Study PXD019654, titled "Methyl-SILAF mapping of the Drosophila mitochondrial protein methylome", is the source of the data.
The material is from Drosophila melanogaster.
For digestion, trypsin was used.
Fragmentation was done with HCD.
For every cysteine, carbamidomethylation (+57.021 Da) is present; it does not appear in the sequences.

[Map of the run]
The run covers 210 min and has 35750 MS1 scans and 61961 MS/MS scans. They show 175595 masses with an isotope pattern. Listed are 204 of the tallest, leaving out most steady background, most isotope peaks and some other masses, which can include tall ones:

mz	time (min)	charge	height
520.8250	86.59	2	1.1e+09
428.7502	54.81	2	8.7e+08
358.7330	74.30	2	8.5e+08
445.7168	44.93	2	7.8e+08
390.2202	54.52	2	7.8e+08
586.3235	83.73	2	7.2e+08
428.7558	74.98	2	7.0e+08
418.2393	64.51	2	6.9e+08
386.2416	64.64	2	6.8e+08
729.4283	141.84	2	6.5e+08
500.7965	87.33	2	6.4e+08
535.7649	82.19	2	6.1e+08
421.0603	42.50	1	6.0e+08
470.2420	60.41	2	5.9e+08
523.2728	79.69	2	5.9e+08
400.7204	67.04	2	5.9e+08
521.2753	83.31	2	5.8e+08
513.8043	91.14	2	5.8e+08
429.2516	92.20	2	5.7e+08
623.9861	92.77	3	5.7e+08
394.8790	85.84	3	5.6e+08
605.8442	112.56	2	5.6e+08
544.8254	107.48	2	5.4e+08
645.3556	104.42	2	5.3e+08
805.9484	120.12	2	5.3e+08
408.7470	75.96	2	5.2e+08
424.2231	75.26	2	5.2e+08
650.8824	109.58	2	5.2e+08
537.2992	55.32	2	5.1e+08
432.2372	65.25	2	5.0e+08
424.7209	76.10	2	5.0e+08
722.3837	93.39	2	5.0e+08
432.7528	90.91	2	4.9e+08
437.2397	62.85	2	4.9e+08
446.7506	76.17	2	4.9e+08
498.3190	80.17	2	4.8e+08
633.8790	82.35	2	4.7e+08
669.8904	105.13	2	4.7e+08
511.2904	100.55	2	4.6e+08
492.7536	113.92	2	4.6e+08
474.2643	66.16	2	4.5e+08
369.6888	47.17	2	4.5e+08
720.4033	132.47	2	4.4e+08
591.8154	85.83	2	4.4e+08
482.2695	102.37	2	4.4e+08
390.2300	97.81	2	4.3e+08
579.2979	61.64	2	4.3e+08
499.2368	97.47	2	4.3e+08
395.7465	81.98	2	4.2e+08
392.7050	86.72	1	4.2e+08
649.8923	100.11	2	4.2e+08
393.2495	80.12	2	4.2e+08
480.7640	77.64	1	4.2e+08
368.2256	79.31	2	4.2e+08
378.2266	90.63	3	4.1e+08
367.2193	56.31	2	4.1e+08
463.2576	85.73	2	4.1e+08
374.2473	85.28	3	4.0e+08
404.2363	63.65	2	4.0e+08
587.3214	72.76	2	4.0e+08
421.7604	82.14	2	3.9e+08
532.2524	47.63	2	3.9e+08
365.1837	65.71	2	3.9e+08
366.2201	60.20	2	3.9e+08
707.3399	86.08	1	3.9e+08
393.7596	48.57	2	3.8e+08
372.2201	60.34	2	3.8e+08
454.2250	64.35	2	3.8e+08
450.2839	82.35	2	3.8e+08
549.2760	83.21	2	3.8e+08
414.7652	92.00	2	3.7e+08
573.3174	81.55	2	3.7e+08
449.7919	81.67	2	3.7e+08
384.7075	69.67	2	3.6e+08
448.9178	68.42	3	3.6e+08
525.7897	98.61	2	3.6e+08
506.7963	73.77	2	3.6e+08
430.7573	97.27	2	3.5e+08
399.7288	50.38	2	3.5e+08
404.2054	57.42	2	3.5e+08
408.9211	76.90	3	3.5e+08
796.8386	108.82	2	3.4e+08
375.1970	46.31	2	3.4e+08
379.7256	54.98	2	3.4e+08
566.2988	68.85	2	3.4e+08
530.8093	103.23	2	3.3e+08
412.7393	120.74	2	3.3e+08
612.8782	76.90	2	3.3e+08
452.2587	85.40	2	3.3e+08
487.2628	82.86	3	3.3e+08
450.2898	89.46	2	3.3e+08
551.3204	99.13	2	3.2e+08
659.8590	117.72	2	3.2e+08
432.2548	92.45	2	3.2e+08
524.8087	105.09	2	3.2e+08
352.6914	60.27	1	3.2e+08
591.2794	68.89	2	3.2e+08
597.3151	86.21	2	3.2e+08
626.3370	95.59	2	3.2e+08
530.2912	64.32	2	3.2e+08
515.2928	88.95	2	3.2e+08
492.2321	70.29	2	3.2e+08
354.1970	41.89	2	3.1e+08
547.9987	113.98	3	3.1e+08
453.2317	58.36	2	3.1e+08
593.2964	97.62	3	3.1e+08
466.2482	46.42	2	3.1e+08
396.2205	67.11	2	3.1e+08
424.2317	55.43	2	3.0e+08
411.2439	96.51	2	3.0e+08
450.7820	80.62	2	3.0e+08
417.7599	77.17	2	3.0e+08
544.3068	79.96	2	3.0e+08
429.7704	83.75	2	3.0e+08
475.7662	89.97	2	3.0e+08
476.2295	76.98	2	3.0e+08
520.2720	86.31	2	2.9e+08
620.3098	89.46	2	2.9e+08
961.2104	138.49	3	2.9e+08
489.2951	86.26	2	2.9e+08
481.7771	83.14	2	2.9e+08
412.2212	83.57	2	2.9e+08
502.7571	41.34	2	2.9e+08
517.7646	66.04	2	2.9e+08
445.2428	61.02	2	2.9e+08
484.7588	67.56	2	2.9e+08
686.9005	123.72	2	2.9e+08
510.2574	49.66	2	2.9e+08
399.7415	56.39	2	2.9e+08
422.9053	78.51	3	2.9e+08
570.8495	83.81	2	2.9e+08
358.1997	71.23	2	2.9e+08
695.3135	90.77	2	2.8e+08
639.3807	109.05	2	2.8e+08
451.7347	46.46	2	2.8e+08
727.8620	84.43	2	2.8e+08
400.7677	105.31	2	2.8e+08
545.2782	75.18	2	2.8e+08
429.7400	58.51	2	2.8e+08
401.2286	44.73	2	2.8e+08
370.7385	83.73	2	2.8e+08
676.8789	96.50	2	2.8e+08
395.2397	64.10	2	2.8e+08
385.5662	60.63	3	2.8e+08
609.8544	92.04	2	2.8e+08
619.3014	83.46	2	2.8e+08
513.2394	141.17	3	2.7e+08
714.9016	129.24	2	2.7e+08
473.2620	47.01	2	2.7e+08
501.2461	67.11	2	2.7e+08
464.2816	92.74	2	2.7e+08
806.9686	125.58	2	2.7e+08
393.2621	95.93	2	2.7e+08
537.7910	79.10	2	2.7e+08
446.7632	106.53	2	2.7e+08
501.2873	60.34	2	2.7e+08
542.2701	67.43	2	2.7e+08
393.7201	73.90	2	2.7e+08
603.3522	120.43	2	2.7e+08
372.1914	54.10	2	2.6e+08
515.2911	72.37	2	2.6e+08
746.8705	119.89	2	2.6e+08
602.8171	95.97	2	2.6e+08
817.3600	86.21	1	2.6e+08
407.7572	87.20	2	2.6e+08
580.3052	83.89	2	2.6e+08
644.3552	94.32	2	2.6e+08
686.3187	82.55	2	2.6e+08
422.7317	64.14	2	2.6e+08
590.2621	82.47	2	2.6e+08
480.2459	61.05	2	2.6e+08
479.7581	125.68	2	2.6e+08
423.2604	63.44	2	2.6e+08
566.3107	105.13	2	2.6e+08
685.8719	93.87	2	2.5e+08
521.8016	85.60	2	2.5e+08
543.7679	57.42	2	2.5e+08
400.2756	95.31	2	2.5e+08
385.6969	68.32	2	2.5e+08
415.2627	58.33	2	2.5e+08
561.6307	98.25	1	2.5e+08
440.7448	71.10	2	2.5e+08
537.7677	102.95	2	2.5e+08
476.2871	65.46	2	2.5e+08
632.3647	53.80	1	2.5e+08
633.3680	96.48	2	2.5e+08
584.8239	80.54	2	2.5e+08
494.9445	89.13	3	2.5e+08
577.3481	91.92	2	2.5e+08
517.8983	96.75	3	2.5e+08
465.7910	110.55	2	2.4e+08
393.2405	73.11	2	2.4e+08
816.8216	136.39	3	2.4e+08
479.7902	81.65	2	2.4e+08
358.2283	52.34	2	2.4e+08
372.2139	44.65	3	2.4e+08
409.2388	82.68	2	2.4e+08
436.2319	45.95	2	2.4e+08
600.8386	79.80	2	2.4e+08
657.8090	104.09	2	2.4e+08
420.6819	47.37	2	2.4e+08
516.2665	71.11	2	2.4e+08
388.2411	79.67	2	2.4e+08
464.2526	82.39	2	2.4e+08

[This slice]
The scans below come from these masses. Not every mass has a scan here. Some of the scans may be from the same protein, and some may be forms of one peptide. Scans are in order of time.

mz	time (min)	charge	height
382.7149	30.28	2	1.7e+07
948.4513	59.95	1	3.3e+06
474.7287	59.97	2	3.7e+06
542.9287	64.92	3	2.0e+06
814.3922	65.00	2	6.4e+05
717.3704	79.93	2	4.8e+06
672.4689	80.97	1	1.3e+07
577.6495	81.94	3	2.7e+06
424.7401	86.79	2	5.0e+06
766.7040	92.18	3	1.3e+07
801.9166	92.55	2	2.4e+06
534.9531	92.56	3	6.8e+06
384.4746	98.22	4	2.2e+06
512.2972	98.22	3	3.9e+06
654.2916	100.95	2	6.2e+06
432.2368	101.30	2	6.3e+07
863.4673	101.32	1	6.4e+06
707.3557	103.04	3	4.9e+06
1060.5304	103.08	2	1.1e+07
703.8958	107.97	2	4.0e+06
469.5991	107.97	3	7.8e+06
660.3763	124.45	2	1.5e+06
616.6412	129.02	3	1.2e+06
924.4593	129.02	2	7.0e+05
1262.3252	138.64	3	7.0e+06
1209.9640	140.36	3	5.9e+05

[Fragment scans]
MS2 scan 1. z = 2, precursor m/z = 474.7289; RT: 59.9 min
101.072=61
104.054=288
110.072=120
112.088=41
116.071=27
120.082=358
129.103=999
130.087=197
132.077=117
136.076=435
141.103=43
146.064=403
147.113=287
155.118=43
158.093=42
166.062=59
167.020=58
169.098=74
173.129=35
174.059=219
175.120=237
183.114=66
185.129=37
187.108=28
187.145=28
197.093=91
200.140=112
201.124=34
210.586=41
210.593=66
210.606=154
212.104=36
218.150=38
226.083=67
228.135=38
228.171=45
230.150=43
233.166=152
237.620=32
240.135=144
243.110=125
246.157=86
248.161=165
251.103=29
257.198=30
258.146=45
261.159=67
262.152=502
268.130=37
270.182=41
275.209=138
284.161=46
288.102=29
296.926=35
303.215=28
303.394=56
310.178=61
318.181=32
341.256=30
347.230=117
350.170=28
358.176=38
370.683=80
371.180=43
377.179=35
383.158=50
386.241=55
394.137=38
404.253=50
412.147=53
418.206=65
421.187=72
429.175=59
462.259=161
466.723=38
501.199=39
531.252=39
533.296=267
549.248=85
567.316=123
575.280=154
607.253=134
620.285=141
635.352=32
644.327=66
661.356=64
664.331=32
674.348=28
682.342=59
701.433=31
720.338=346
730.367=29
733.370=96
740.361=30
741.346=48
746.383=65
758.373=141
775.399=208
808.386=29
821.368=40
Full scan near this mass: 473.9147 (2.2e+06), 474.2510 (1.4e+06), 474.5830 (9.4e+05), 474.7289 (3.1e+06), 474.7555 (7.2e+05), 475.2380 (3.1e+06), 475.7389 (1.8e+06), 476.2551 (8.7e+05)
Fragment ions: imm. Q (101.072), imm. M (104.054), y1-H2O (129.103), y1-NH3 (130.087), a1 (146.064), y1 (147.113), b1 (174.059), y2-H2O (230.150), y2 (248.161), y5-H2O++ (258.146), b2 (288.102), y3 (347.230), int. NQAD (429.175), y4 (462.259), y5 (533.296), y6-NH3 (644.327), y6 (661.356), y7-NH3 (758.373), y7 (775.399)
Peptide call: (+42.01)-MNQADVTK
P(correct): 0.99

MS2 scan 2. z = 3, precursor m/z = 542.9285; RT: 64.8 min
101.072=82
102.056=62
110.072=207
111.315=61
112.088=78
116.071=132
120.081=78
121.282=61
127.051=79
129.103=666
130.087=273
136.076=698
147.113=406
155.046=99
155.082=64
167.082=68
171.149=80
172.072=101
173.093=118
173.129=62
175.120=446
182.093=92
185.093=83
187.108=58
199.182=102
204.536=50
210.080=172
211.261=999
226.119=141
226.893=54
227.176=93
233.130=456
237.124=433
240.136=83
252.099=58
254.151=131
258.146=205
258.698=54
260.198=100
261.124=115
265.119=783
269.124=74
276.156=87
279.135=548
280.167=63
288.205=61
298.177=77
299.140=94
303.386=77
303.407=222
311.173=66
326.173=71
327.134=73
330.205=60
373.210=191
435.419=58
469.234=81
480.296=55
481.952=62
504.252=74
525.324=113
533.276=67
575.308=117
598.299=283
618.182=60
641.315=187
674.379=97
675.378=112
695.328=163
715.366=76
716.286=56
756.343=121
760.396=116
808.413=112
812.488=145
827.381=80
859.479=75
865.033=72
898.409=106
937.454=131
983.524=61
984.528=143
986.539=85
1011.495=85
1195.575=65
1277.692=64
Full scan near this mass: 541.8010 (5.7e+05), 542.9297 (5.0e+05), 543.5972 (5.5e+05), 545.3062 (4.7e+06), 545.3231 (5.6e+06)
Fragment ions: imm. Q (101.072), imm. H (110.072), imm. R-NH3 (112.088), imm. Y (136.076), b2-NH3 (155.046), b2 (172.072), y1 (175.120), b3-NH3 (252.099), b3 (269.124), int. PSL-H2O (280.167), int. PSL (298.177), y4 (504.252), y11++ (598.299), y5 (641.315), y6 (756.343), y7 (827.381), y8 (898.409), y9 (1011.495), y11 (1195.575)
Peptide call: GNPYPSLAADHSQNR
P(correct): 0.99

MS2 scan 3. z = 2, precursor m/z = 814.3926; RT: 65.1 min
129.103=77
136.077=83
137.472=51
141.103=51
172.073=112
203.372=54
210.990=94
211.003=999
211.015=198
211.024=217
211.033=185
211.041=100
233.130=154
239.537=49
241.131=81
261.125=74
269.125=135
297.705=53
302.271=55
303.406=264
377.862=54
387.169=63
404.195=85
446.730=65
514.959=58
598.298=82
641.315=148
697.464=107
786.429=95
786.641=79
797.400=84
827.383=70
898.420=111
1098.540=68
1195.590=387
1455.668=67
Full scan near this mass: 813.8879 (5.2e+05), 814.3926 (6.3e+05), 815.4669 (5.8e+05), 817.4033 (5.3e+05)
Fragment ions: imm. Y (136.077), b2 (172.073), a3 (241.131), b3 (269.125), y11++ (598.298), y5 (641.315), y7 (827.383), y8 (898.420), y10 (1098.540), y11 (1195.590)
Peptide call: GNPYPSLAADHSQNR via the M+1 peak
P(correct): 0.99

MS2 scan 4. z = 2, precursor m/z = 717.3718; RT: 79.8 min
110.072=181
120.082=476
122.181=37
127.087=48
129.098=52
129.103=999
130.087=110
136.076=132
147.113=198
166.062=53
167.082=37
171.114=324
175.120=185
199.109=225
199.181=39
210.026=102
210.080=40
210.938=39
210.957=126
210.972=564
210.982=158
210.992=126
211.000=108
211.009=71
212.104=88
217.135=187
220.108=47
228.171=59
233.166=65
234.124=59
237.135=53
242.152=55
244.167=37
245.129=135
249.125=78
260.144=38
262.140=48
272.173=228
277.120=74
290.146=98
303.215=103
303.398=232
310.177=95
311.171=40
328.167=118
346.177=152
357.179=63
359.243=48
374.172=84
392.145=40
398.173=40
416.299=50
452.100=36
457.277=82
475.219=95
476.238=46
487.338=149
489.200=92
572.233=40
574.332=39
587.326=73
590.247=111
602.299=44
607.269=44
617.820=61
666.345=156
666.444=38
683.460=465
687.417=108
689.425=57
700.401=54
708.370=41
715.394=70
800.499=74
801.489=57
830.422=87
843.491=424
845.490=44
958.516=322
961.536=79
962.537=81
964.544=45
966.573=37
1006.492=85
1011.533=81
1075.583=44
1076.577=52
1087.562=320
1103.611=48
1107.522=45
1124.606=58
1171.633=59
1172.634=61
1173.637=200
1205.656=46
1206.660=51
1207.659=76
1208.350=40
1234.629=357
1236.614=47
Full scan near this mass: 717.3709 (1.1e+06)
Fragment ions: imm. F (120.082), y1-H2O (129.103), y1-NH3 (130.087), y1 (147.113), a2 (171.114), b2 (199.109), y2 (303.215), b3-H2O (328.167), b3 (346.177), int. PFE (374.172), int. FED (392.145), y3 (416.299), b4 (475.219), y4 (487.338), int. PFED (489.200), b5-H2O (572.233), b5 (590.247), y10++ (617.820), y11++ (666.345), y6 (683.460), y7 (843.491), y8 (958.516), y9 (1087.562), y10 (1234.629)
Peptide call: TPFEDCPVALRK via the M+1 peak
P(correct): 0.99

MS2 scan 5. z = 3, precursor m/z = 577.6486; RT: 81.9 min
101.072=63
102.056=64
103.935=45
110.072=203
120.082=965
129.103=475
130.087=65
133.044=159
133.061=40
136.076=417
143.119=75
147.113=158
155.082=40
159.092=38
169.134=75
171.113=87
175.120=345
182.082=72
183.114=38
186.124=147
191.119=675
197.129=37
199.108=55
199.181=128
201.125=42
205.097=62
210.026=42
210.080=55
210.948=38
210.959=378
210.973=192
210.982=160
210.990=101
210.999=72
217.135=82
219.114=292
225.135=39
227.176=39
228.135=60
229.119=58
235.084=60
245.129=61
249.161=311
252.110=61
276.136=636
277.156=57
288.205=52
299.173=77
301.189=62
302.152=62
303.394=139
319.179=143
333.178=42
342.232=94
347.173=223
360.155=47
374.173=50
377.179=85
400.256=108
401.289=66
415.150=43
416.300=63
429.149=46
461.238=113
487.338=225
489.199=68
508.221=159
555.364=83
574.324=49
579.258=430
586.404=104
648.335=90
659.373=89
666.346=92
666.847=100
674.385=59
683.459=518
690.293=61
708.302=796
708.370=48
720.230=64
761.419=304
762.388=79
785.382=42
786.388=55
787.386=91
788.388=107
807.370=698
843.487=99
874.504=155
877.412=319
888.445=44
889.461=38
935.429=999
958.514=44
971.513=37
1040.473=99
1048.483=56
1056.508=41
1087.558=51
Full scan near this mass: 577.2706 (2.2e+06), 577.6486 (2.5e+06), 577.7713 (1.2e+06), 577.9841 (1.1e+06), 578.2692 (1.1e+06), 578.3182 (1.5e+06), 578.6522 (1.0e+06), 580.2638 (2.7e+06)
Fragment ions: imm. E (102.056), imm. F (120.082), y1-H2O (129.103), y1-NH3 (130.087), imm. C(cam) (133.044), a2 (143.119), y1 (147.113), b2 (171.113), b5++ (249.161), y6++ (342.232), int. PFE (374.173), b4 (400.256), y3 (416.300), y4 (487.338), int. PFED (489.199), y5 (586.404), y11++ (666.346), y11++ M+1 (666.847), y6 (683.459), y7 (843.487), b8 (888.445), y8 (958.514), b9 (1048.483), y9 (1087.558)
Peptide call: LGKTPFEDCPVALRK
P(correct): 0.99

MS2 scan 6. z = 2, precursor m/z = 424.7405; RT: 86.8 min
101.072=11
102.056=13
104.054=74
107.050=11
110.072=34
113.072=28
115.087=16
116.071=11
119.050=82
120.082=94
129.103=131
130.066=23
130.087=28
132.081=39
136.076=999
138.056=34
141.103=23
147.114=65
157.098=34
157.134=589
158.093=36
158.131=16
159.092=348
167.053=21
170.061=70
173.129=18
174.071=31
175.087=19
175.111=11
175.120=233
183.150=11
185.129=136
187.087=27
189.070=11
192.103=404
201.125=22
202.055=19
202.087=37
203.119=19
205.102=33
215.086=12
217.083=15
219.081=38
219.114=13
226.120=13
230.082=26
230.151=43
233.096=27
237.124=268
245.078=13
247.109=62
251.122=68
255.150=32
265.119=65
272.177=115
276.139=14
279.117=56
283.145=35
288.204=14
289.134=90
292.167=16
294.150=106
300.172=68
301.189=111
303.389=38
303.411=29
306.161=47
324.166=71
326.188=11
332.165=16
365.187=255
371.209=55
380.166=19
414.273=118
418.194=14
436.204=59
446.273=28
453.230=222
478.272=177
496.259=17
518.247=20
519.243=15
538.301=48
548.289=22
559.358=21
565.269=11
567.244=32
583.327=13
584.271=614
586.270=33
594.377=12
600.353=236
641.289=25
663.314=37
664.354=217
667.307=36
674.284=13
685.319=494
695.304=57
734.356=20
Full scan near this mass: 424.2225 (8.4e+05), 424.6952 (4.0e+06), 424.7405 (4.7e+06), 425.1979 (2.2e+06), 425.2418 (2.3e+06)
Fragment ions: imm. M (104.054), y1-H2O (129.103), y1-NH3 (130.087), y1 (147.114), a2 (157.134), imm. W (159.092), b2 (185.129), y2-CH4SO (230.151), y2-H2O (276.139), y2 (294.150), y3-CH4SO (301.189), y5-NH3++ (324.166), int. IAM(+15.99) (332.165), y3 (365.187), b3 (371.209), y4-CH4SO (414.273), y4 (478.272), int. WIAM(+15.99) (518.247), y5-CH4SO (600.353), y5 (664.354)
Peptide call: ALWIAM(+15.99)K
P(correct): 0.99

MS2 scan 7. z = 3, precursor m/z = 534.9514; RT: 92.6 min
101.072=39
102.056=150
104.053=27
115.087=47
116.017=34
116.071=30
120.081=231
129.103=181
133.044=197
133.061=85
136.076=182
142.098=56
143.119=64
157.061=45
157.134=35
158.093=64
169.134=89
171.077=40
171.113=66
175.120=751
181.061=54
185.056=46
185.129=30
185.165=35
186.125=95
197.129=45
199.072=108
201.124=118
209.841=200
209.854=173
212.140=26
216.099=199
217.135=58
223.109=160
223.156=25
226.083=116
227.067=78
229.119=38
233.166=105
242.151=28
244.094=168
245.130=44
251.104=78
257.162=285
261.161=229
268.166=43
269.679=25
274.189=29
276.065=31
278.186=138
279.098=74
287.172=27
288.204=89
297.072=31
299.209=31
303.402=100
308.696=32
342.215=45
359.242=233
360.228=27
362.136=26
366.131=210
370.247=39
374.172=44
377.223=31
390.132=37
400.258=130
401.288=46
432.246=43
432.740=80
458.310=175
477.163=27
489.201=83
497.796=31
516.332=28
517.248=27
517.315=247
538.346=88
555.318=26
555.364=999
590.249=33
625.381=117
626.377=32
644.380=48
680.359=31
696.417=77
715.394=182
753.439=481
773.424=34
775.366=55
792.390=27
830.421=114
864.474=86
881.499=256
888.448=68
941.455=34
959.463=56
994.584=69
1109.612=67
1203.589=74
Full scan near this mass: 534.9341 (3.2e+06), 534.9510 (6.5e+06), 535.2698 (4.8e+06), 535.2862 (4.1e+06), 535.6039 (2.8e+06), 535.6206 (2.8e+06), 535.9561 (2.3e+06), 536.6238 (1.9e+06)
Compared with scan 5, the neutral mass is about 128.09 Da lighter. The peaks in common include scan 5's b2, b4 and b8. Moved by the same mass, divided by the ion's charge: that scan's y3 to 288.204 (y2 here), y4 to 359.242 (y3 here), y5 to 458.310 (y4 here), y6 to 555.364 (y5 here), y6++ to 278.186 (y5++ here).
Fragment ions: imm. E (102.056), imm. F (120.081), imm. C(cam) (133.044), a2 (143.119), y1-NH3 (158.093), b2 (171.113), y1 (175.120), int. PVA (268.166), y5++ (278.186), int. GKT (287.172), y2 (288.204), b3 (299.209), y3-NH3 (342.215), y3 (359.242), int. PFE (374.172), b4 (400.258), y4 (458.310), int. PFED (489.201), y5 (555.364), b6 (644.380), y6 (715.394), b7 (773.424), y7 (830.421), b8 (888.448), y8-H2O (941.455), y8 (959.463), y10 (1203.589)
Peptide call: LGKTPFEDCPVALR
P(correct): 0.99
Probably mixed in: NESYDIQGASHLLR (3+, m/z 534.94): b2 (244.094), y3 (401.288), y4 (538.346), y5 (625.381), y6 (696.417), y7 (753.439), y8 (881.499), y9 (994.584), y10 (1109.612)

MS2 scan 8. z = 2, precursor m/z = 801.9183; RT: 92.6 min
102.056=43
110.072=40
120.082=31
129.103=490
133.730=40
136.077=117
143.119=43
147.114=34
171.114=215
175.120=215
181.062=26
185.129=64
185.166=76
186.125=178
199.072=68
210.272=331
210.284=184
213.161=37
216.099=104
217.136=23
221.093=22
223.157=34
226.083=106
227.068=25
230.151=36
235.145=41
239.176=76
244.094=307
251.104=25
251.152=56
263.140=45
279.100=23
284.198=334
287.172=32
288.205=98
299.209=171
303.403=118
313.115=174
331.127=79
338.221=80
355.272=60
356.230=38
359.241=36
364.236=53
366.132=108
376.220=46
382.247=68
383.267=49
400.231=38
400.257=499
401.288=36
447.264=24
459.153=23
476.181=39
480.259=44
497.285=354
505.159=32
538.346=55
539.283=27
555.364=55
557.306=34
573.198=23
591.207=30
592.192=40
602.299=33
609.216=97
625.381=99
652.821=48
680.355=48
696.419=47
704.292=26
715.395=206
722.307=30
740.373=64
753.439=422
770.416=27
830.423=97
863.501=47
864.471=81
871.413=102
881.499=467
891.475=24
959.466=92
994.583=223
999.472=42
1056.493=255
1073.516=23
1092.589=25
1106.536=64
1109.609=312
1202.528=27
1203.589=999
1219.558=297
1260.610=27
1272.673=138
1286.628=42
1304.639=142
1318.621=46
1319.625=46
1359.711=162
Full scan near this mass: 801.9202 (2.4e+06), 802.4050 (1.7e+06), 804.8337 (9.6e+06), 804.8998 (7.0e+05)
The same neutral mass as scan 7, at another charge and at about the same time. Recurring here: scan 7's y1, y2, y3, y5, y6, y7, y8 and y10.
Fragment ions: imm. E (102.056), imm. F (120.082), a2 (143.119), b2 (171.114), y1 (175.120), int. VAL (284.198), int. GKT (287.172), y2 (288.205), b3 (299.209), y3 (359.241), b4-H2O (382.247), b4 (400.257), y5 (555.364), y10++ (602.299), y11++ (652.821), y6 (715.395), y7 (830.423), y8 (959.466), y9 (1106.536), y10 (1203.589), y11-H2O (1286.628), y11 (1304.639)
Peptide call: LGKTPFEDCPVALR
P(correct): 0.90
Probably mixed in: NESYDIQGASHLLR (2+, m/z 801.90): b2 (244.094), b3 (331.127), y3 (401.288), y4 (538.346), b5 (609.216), y5 (625.381), y6 (696.419), b6 (722.307), y7 (753.439), y8 (881.499), y9 (994.583), y10 (1109.609), y11 (1272.673), y12 (1359.711)

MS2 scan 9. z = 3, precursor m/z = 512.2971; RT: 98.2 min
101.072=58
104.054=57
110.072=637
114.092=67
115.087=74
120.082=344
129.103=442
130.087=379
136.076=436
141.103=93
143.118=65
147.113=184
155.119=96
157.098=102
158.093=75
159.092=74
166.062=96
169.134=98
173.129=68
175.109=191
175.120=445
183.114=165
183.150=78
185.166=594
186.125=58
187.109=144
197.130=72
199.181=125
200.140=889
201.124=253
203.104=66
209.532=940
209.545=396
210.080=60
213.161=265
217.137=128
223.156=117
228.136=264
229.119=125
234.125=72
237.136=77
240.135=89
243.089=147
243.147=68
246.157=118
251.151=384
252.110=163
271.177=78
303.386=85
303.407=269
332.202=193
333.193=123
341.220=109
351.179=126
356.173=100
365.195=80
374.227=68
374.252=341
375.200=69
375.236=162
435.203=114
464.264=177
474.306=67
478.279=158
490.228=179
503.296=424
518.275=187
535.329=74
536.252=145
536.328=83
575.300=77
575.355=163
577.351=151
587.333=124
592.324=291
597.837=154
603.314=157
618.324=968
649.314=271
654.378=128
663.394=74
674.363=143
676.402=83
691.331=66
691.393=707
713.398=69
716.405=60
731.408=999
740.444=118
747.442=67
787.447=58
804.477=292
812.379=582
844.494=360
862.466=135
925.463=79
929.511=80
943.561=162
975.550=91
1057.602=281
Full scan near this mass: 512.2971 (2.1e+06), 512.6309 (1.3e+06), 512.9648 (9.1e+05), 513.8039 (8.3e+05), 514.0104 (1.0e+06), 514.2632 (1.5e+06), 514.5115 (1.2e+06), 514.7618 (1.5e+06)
Fragment ions: imm. H (110.072), y1-H2O (129.103), y1-NH3 (130.087), y1 (147.113), a2 (200.140), int. LD-CO (201.124), int. LH-CO (223.156), b2 (228.136), int. LD (229.119), y4-H2O++ (243.147), int. LH (251.151), int. HN (252.110), b3 (341.220), int. HNV (351.179), int. LHN (365.195), y3 (374.252), int. LHNV (464.264), b4 (478.279), y4 (503.296), b5-NH3 (575.300), b5 (592.324), y10++ (597.837), y5 (618.324), y11++ (654.378), a6 (663.394), b6-NH3 (674.363), b6 (691.393), y6-H2O (713.398), y6 (731.408), b7-NH3 (787.447), b7 (804.477), y7 (844.494), y8 (943.561), y9 (1057.602)
Peptide call: NLLHNVLLDEARK
P(correct): 0.99
Probably mixed in: VLYMGQWK (2+, m/z 512.77): b2 (213.161), y2 (333.193), y4 (518.275), y5 (649.314), y6 (812.379), y7 (925.463)

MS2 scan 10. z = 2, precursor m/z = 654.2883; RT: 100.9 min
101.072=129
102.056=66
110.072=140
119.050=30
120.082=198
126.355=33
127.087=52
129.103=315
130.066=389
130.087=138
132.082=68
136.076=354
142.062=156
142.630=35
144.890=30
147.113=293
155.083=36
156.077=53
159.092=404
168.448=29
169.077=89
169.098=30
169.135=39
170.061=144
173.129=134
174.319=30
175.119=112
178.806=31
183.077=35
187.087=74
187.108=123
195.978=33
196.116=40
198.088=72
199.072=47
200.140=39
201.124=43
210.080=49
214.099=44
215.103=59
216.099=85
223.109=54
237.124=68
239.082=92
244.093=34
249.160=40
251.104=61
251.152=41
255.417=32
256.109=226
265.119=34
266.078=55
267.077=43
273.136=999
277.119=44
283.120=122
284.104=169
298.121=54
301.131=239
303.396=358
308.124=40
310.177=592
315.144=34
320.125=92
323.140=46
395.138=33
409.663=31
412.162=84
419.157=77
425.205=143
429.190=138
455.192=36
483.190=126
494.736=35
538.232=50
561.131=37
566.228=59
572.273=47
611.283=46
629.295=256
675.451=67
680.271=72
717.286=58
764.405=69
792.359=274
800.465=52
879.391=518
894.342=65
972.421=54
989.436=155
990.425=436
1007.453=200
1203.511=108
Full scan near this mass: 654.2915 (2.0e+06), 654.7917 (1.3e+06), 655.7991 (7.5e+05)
Fragment ions: imm. Q (101.072), imm. F (120.082), y1-H2O (129.103), y1-NH3 (130.087), imm. Y (136.076), y1 (147.113), imm. W (159.092), int. QS-H2O (198.088), int. QS (216.099), int. SY-CO (223.109), int. SY (251.104), a2 (273.136), b2-H2O (283.120), b2-NH3 (284.104), b2 (301.131), int. SYG (308.124), y2 (310.177), int. WQ (315.144), int. GFD (320.125), b3-NH3 (412.162), y3 (425.205), b3 (429.190), int. SYGF (455.192), int. YGFD (483.190), y4 (572.273), y5-H2O (611.283), y5 (629.295), y6 (792.359), y7 (879.391), y8-H2O (989.436), y8-NH3 (990.425), y8 (1007.453)
Peptide call: NWQSYGFDYK
P(correct): 0.99

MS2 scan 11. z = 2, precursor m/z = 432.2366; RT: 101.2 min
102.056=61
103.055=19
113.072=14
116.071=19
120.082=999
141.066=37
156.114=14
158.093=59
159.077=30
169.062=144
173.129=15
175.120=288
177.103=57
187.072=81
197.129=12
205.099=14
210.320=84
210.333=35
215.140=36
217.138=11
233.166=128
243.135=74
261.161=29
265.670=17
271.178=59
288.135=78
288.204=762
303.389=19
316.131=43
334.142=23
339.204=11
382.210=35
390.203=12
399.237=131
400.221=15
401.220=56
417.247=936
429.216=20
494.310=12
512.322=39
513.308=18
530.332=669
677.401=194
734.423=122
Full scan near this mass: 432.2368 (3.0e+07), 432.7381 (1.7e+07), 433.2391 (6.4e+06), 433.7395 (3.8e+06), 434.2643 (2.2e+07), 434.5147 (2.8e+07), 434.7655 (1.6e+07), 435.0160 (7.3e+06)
Fragment ions: a1 (102.056), imm. F (120.082), y1-NH3 (158.093), a2 (159.077), b2-H2O (169.062), y1 (175.120), int. GF-CO (177.103), b2 (187.072), int. GF (205.099), int. LE-CO (215.140), int. FL-CO (233.166), int. LE (243.135), int. FL (261.161), y4++ (265.670), y2-NH3 (271.178), y2 (288.204), b3-H2O (316.131), b3 (334.142), y5++ (339.204), int. FLE (390.203), y3-H2O (399.237), y3-NH3 (400.221), y3 (417.247), b4-H2O (429.216), y4-H2O (512.322), y4-NH3 (513.308), y4 (530.332), y5 (677.401), y6 (734.423)
Peptide call: EGFLELR
P(correct): 0.99

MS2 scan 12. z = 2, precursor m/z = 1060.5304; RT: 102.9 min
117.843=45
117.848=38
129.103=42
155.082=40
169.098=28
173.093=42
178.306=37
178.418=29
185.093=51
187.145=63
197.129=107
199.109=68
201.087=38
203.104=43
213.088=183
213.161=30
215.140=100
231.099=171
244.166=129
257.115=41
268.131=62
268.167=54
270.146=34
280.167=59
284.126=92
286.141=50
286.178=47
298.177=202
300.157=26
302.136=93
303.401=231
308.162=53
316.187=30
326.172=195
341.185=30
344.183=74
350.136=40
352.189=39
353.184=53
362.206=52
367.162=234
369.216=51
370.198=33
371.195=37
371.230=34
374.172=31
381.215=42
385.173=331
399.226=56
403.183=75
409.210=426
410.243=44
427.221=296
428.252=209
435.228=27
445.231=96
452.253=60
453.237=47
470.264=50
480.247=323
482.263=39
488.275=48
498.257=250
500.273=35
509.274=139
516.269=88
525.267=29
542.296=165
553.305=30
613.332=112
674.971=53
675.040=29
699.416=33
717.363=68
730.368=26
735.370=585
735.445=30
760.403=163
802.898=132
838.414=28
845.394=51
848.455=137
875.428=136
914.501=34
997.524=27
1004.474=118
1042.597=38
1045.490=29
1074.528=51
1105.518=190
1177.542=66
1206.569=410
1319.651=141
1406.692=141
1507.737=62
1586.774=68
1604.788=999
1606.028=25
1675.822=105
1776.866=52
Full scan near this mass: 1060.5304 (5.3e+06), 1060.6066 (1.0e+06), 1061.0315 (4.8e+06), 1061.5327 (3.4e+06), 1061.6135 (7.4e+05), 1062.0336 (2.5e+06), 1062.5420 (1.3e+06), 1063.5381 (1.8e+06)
Fragment ions: y1-H2O (129.103), int. TA-H2O (155.082), int. AP (169.098), int. TA (173.093), int. PS (185.093), int. TI-CO (187.145), int. TI-H2O (197.129), int. PT (199.109), a2 (203.104), b2-H2O (213.088), int. TI (215.140), b2 (231.099), y2 (244.166), int. PTS-H2O (268.131), int. ITA-H2O (268.167), int. TAP (270.146), int. PTS (286.141), int. ITA (286.178), a3 (316.187), b3-H2O (326.172), b3 (344.183), int. TAPT (371.195), int. PTSL (399.226), y4-H2O (410.243), b4-H2O (427.221), y4 (428.252), b4 (445.231), a5 (488.275), b5-H2O (498.257), int. PTSLT (500.273), b5 (516.269), y5-NH3 (525.267), y5 (542.296), y6 (613.332), y7 (760.403), y15++ (802.898), y16++ (838.414), y8 (875.428), b10-H2O (997.524), y9 (1004.474), y10 (1105.518), y11 (1206.569), y12 (1319.651), y13 (1406.692), y15-H2O (1586.774), y15 (1604.788), y16 (1675.822), y17 (1776.866)
Peptide call: ETITAPTSLTTEDFANPSPK
P(correct): 0.99

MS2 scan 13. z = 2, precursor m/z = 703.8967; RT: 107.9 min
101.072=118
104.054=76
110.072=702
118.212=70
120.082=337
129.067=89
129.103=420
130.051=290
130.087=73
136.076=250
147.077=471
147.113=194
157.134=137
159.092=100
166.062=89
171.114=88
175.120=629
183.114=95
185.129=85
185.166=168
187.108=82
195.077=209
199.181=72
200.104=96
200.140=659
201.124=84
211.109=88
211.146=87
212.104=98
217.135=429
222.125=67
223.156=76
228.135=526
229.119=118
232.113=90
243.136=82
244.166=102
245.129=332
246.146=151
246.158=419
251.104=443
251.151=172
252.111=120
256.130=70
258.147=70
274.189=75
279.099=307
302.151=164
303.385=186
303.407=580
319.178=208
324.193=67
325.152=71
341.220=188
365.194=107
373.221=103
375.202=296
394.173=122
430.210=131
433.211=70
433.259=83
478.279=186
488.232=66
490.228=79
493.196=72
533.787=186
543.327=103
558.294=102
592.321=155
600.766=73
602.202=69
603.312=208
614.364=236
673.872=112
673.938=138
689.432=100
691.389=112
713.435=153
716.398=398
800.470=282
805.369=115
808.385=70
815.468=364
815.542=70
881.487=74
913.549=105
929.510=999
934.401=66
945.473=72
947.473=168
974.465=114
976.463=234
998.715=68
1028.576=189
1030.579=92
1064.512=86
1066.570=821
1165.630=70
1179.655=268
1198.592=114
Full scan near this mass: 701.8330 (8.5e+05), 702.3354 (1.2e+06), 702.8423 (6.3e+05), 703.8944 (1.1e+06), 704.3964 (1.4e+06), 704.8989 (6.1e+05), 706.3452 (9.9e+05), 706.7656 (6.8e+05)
Relative to scan 9, the neutral mass is about 128.09 Da lighter. Recurring here: scan 9's b2, b3, b4, b5 and b6. Shifted by that mass: that scan's y3 to 246.158 (y2 here), y4 to 375.202 (y3 here), y5 to 490.228 (y4 here), y6 to 603.312 (y5 here), y7 to 716.398 (y6 here).
Fragment ions: imm. H (110.072), y1 (175.120), a2 (200.140), b2-NH3 (211.109), b2 (228.135), y2 (246.158), b3-NH3 (324.193), b3 (341.220), int. LHN (365.194), y3 (375.202), b4 (478.279), y4 (490.228), y9++ (533.787), b5 (592.321), y5 (603.312), b6 (691.389), y6 (716.398), y7 (815.468), y8 (929.510), y9 (1066.570), y10 (1179.655)
Peptide call: NLLHNVLLDEAR
P(correct): 0.99

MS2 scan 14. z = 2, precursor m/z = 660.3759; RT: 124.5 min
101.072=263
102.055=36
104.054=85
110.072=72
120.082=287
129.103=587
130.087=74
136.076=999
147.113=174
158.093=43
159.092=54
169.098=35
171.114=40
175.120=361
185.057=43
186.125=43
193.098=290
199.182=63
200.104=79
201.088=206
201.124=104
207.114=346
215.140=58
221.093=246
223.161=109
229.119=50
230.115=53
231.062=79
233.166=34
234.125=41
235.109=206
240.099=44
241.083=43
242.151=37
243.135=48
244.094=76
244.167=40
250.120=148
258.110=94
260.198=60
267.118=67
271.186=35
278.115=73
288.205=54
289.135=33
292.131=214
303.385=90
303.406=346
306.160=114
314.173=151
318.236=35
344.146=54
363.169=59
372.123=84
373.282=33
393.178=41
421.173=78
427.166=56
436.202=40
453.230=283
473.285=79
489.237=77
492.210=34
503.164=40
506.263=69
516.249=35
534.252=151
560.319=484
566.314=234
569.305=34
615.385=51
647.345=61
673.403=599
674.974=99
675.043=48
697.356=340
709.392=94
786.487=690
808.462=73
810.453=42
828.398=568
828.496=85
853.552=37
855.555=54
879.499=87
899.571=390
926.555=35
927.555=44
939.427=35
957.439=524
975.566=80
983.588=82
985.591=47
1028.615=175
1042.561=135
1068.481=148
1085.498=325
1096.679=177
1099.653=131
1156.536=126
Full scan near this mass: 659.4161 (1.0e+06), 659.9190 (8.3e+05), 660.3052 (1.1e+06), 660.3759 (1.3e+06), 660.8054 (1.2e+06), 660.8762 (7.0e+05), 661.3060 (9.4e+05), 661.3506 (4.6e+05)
Fragment ions: imm. E (102.055), imm. Y (136.076), y1-NH3 (158.093), y1 (175.120), a2 (193.098), b2 (221.093), y2 (288.205), b3 (292.131), int. AEL (314.173), a4 (393.178), b4 (421.173), y4 (473.285), b5-H2O (516.249), y5 (560.319), b6 (647.345), y6 (673.403), y7 (786.487), y8 (899.571), y9 (1028.615), y10 (1099.653)
Peptide call: GYAELLISNAIR
P(correct): 0.99
Probably mixed in: YAQEMMLFMR (2+, m/z 660.31): b2 (235.109), y2 (306.160), b3 (363.169), y3 (453.230), b4 (492.210), y4 (566.314), y5 (697.356), y6 (828.398), y7 (957.439), y8 (1085.498), y9 (1156.536)

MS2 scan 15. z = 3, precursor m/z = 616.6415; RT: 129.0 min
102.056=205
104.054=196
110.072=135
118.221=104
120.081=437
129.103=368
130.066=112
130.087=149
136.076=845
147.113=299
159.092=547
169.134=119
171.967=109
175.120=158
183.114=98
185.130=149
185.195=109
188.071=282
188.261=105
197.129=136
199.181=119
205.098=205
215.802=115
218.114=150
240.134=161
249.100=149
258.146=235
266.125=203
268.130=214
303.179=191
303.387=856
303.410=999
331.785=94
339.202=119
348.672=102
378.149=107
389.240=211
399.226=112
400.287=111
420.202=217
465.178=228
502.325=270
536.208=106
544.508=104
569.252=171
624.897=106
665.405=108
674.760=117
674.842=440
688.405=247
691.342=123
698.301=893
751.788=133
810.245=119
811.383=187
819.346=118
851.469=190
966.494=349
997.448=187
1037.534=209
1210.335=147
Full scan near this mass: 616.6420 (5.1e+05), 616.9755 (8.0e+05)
Fragment ions: imm. E (102.056), imm. M (104.054), imm. H (110.072), y1-H2O (129.103), y1-NH3 (130.087), imm. Y (136.076), y1 (147.113), imm. W (159.092), int. LA (185.130), b2-NH3 (249.100), y2-H2O (258.146), b2 (266.125), y3 (389.240), b4-H2O (420.202), int. DYW (465.178), y4 (502.325), b5 (569.252), y5 (688.405), b6 (698.301), b7 (811.383), y6 (851.469), y7 (966.494), b9 (997.448), y8 (1037.534)
Peptide call: HQATMELADYWLLEK
P(correct): 0.99

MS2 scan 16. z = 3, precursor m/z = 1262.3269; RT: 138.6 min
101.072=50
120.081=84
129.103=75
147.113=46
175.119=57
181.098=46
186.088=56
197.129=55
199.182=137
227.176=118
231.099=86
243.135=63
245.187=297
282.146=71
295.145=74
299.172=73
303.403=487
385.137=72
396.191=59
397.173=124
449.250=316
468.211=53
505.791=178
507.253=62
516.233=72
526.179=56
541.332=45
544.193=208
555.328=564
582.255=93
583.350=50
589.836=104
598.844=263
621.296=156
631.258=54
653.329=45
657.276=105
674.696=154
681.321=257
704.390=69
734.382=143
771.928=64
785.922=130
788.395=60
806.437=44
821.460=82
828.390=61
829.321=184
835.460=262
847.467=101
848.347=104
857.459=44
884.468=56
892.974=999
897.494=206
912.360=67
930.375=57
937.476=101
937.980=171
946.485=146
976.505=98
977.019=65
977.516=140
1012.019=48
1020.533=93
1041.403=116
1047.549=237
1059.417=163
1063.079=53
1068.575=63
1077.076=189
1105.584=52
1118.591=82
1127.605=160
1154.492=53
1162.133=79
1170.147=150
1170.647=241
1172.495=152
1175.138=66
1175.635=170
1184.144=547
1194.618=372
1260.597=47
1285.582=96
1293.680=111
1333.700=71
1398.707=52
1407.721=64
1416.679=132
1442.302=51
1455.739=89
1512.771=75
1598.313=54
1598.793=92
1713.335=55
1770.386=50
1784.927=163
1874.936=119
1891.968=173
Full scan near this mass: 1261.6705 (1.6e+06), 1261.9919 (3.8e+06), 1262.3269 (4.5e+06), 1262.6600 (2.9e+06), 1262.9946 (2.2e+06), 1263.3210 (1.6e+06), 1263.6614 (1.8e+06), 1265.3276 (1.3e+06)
Fragment ions: y2-H2O (227.176), int. TE (231.099), int. EL (243.135), y2 (245.187), b8++ (449.250), b9++ (505.791), int. PSDED (544.193), int. PASITL (583.350), b11-H2O++ (589.836), b11++ (598.844), int. PSDEDL (657.276), b13++ (704.390), b14++ (785.922), b15++ (835.460), b16-NH3++ (884.468), b16++ (892.974), b8 (897.494), b18++ (977.019), b18++ M+1 (977.516), b19-NH3++ (1012.019), b19++ (1020.533), b20++ (1077.076), b21-H2O++ (1118.591), b21++ (1127.605), b22-H2O++ (1175.138), b22-NH3++ (1175.635), b22++ (1184.144), b25++ (1333.700), y13 (1416.679), b27++ (1455.739), b30++ (1598.313), b32++ (1713.335), b16 (1784.927), precursor++ (1891.968)
Peptide call: RRELAGVDLVSPNYVDPASITLPSDEDLGDTEIII via the M+2 peak
P(correct): 0.98

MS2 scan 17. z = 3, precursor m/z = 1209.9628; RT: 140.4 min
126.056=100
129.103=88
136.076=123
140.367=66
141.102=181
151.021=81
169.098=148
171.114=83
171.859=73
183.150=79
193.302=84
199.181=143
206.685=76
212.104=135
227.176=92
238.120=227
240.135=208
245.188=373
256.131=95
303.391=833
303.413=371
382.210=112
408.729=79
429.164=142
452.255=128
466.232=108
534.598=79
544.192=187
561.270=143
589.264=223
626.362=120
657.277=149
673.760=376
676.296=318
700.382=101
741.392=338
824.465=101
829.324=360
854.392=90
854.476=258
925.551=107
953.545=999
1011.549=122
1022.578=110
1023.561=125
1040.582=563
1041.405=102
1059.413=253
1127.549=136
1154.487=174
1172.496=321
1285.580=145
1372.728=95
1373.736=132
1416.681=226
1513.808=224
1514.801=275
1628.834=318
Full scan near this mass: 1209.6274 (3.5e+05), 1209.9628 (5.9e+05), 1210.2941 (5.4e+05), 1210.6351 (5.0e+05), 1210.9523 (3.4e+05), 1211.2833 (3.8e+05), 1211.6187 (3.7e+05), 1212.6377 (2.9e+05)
Fragment ions: imm. Y (136.076), y2-H2O (227.176), int. PAS-H2O (238.120), y2 (245.188), int. PAS (256.131), b3-NH3 (382.210), int. PSDE (429.164), int. PSDED (544.192), int. PNYVD (589.264), b6 (626.362), int. PSDEDL (657.277), b7 (741.392), b8 (854.476), a9 (925.551), b9 (953.545), b10-NH3 (1023.561), b10 (1040.582), y13 (1416.681), b14 (1513.808), b14 M+1 (1514.801), b15 (1628.834)
Peptide call: RELAGVDLVSPNYVDPASITLPSDEDLGDTEIII via the M+1 peak
P(correct): 0.90

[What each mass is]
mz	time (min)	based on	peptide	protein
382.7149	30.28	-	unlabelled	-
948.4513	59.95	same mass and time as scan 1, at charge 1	(+42.01)-MNQADVTK	mRpL17
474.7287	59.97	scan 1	(+42.01)-MNQADVTK	mRpL17
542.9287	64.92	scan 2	GNPYPSLAADHSQNR	mRpL17
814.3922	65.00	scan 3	GNPYPSLAADHSQNR via the M+1 peak	mRpL17
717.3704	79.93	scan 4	TPFEDCPVALRK via the M+1 peak	GstT1
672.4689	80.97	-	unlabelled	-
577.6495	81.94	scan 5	LGKTPFEDCPVALRK	GstT1
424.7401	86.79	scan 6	ALWIAM(+15.99)K	GstT1
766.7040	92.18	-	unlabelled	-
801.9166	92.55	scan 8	LGKTPFEDCPVALR	GstT1
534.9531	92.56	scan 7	LGKTPFEDCPVALR	GstT1
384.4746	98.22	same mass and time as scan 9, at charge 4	NLLHNVLLDEARK	mRpL17
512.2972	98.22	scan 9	NLLHNVLLDEARK	mRpL17
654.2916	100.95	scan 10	NWQSYGFDYK	NP15.6
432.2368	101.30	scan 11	EGFLELR	NP15.6
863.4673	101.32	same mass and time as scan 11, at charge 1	EGFLELR	NP15.6
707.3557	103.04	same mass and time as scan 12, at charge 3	ETITAPTSLTTEDFANPSPK	NP15.6
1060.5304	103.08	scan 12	ETITAPTSLTTEDFANPSPK	NP15.6
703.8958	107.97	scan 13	NLLHNVLLDEAR	mRpL17
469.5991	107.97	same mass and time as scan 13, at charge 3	NLLHNVLLDEAR	mRpL17
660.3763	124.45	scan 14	GYAELLISNAIR	mRpL17
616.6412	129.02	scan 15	HQATMELADYWLLEK	mRpL17
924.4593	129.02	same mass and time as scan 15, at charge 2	HQATMELADYWLLEK	mRpL17
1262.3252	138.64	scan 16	RRELAGVDLVSPNYVDPASITLPSDEDLGDTEIII via the M+2 peak	NP15.6
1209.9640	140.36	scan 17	RELAGVDLVSPNYVDPASITLPSDEDLGDTEIII via the M+1 peak	NP15.6

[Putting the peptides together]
- Scans 1, 2, 3, 9, 13, 14 and 15: 6 peptides of Large ribosomal subunit protein bL17m (mRpL17, Q9W0S6). These scans cover residues 1-8, 62-73, 78-92 and 137-164 of its 176 residues.
- Scans 4, 5, 6, 7 and 8: 4 peptides of Glutathione S transferase T1 (GstT1, Q7K0B6). These scans cover residues 18-39 of its 228 residues.
- Scans 10, 11, 12, 16 and 17: 5 peptides of NADH dehydrogenase [ubiquinone] 1 beta subcomplex subunit 11, mitochondrial (NP15.6, Q9V3L7). These scans cover residues 37-66 and 109-150 of its 150 residues.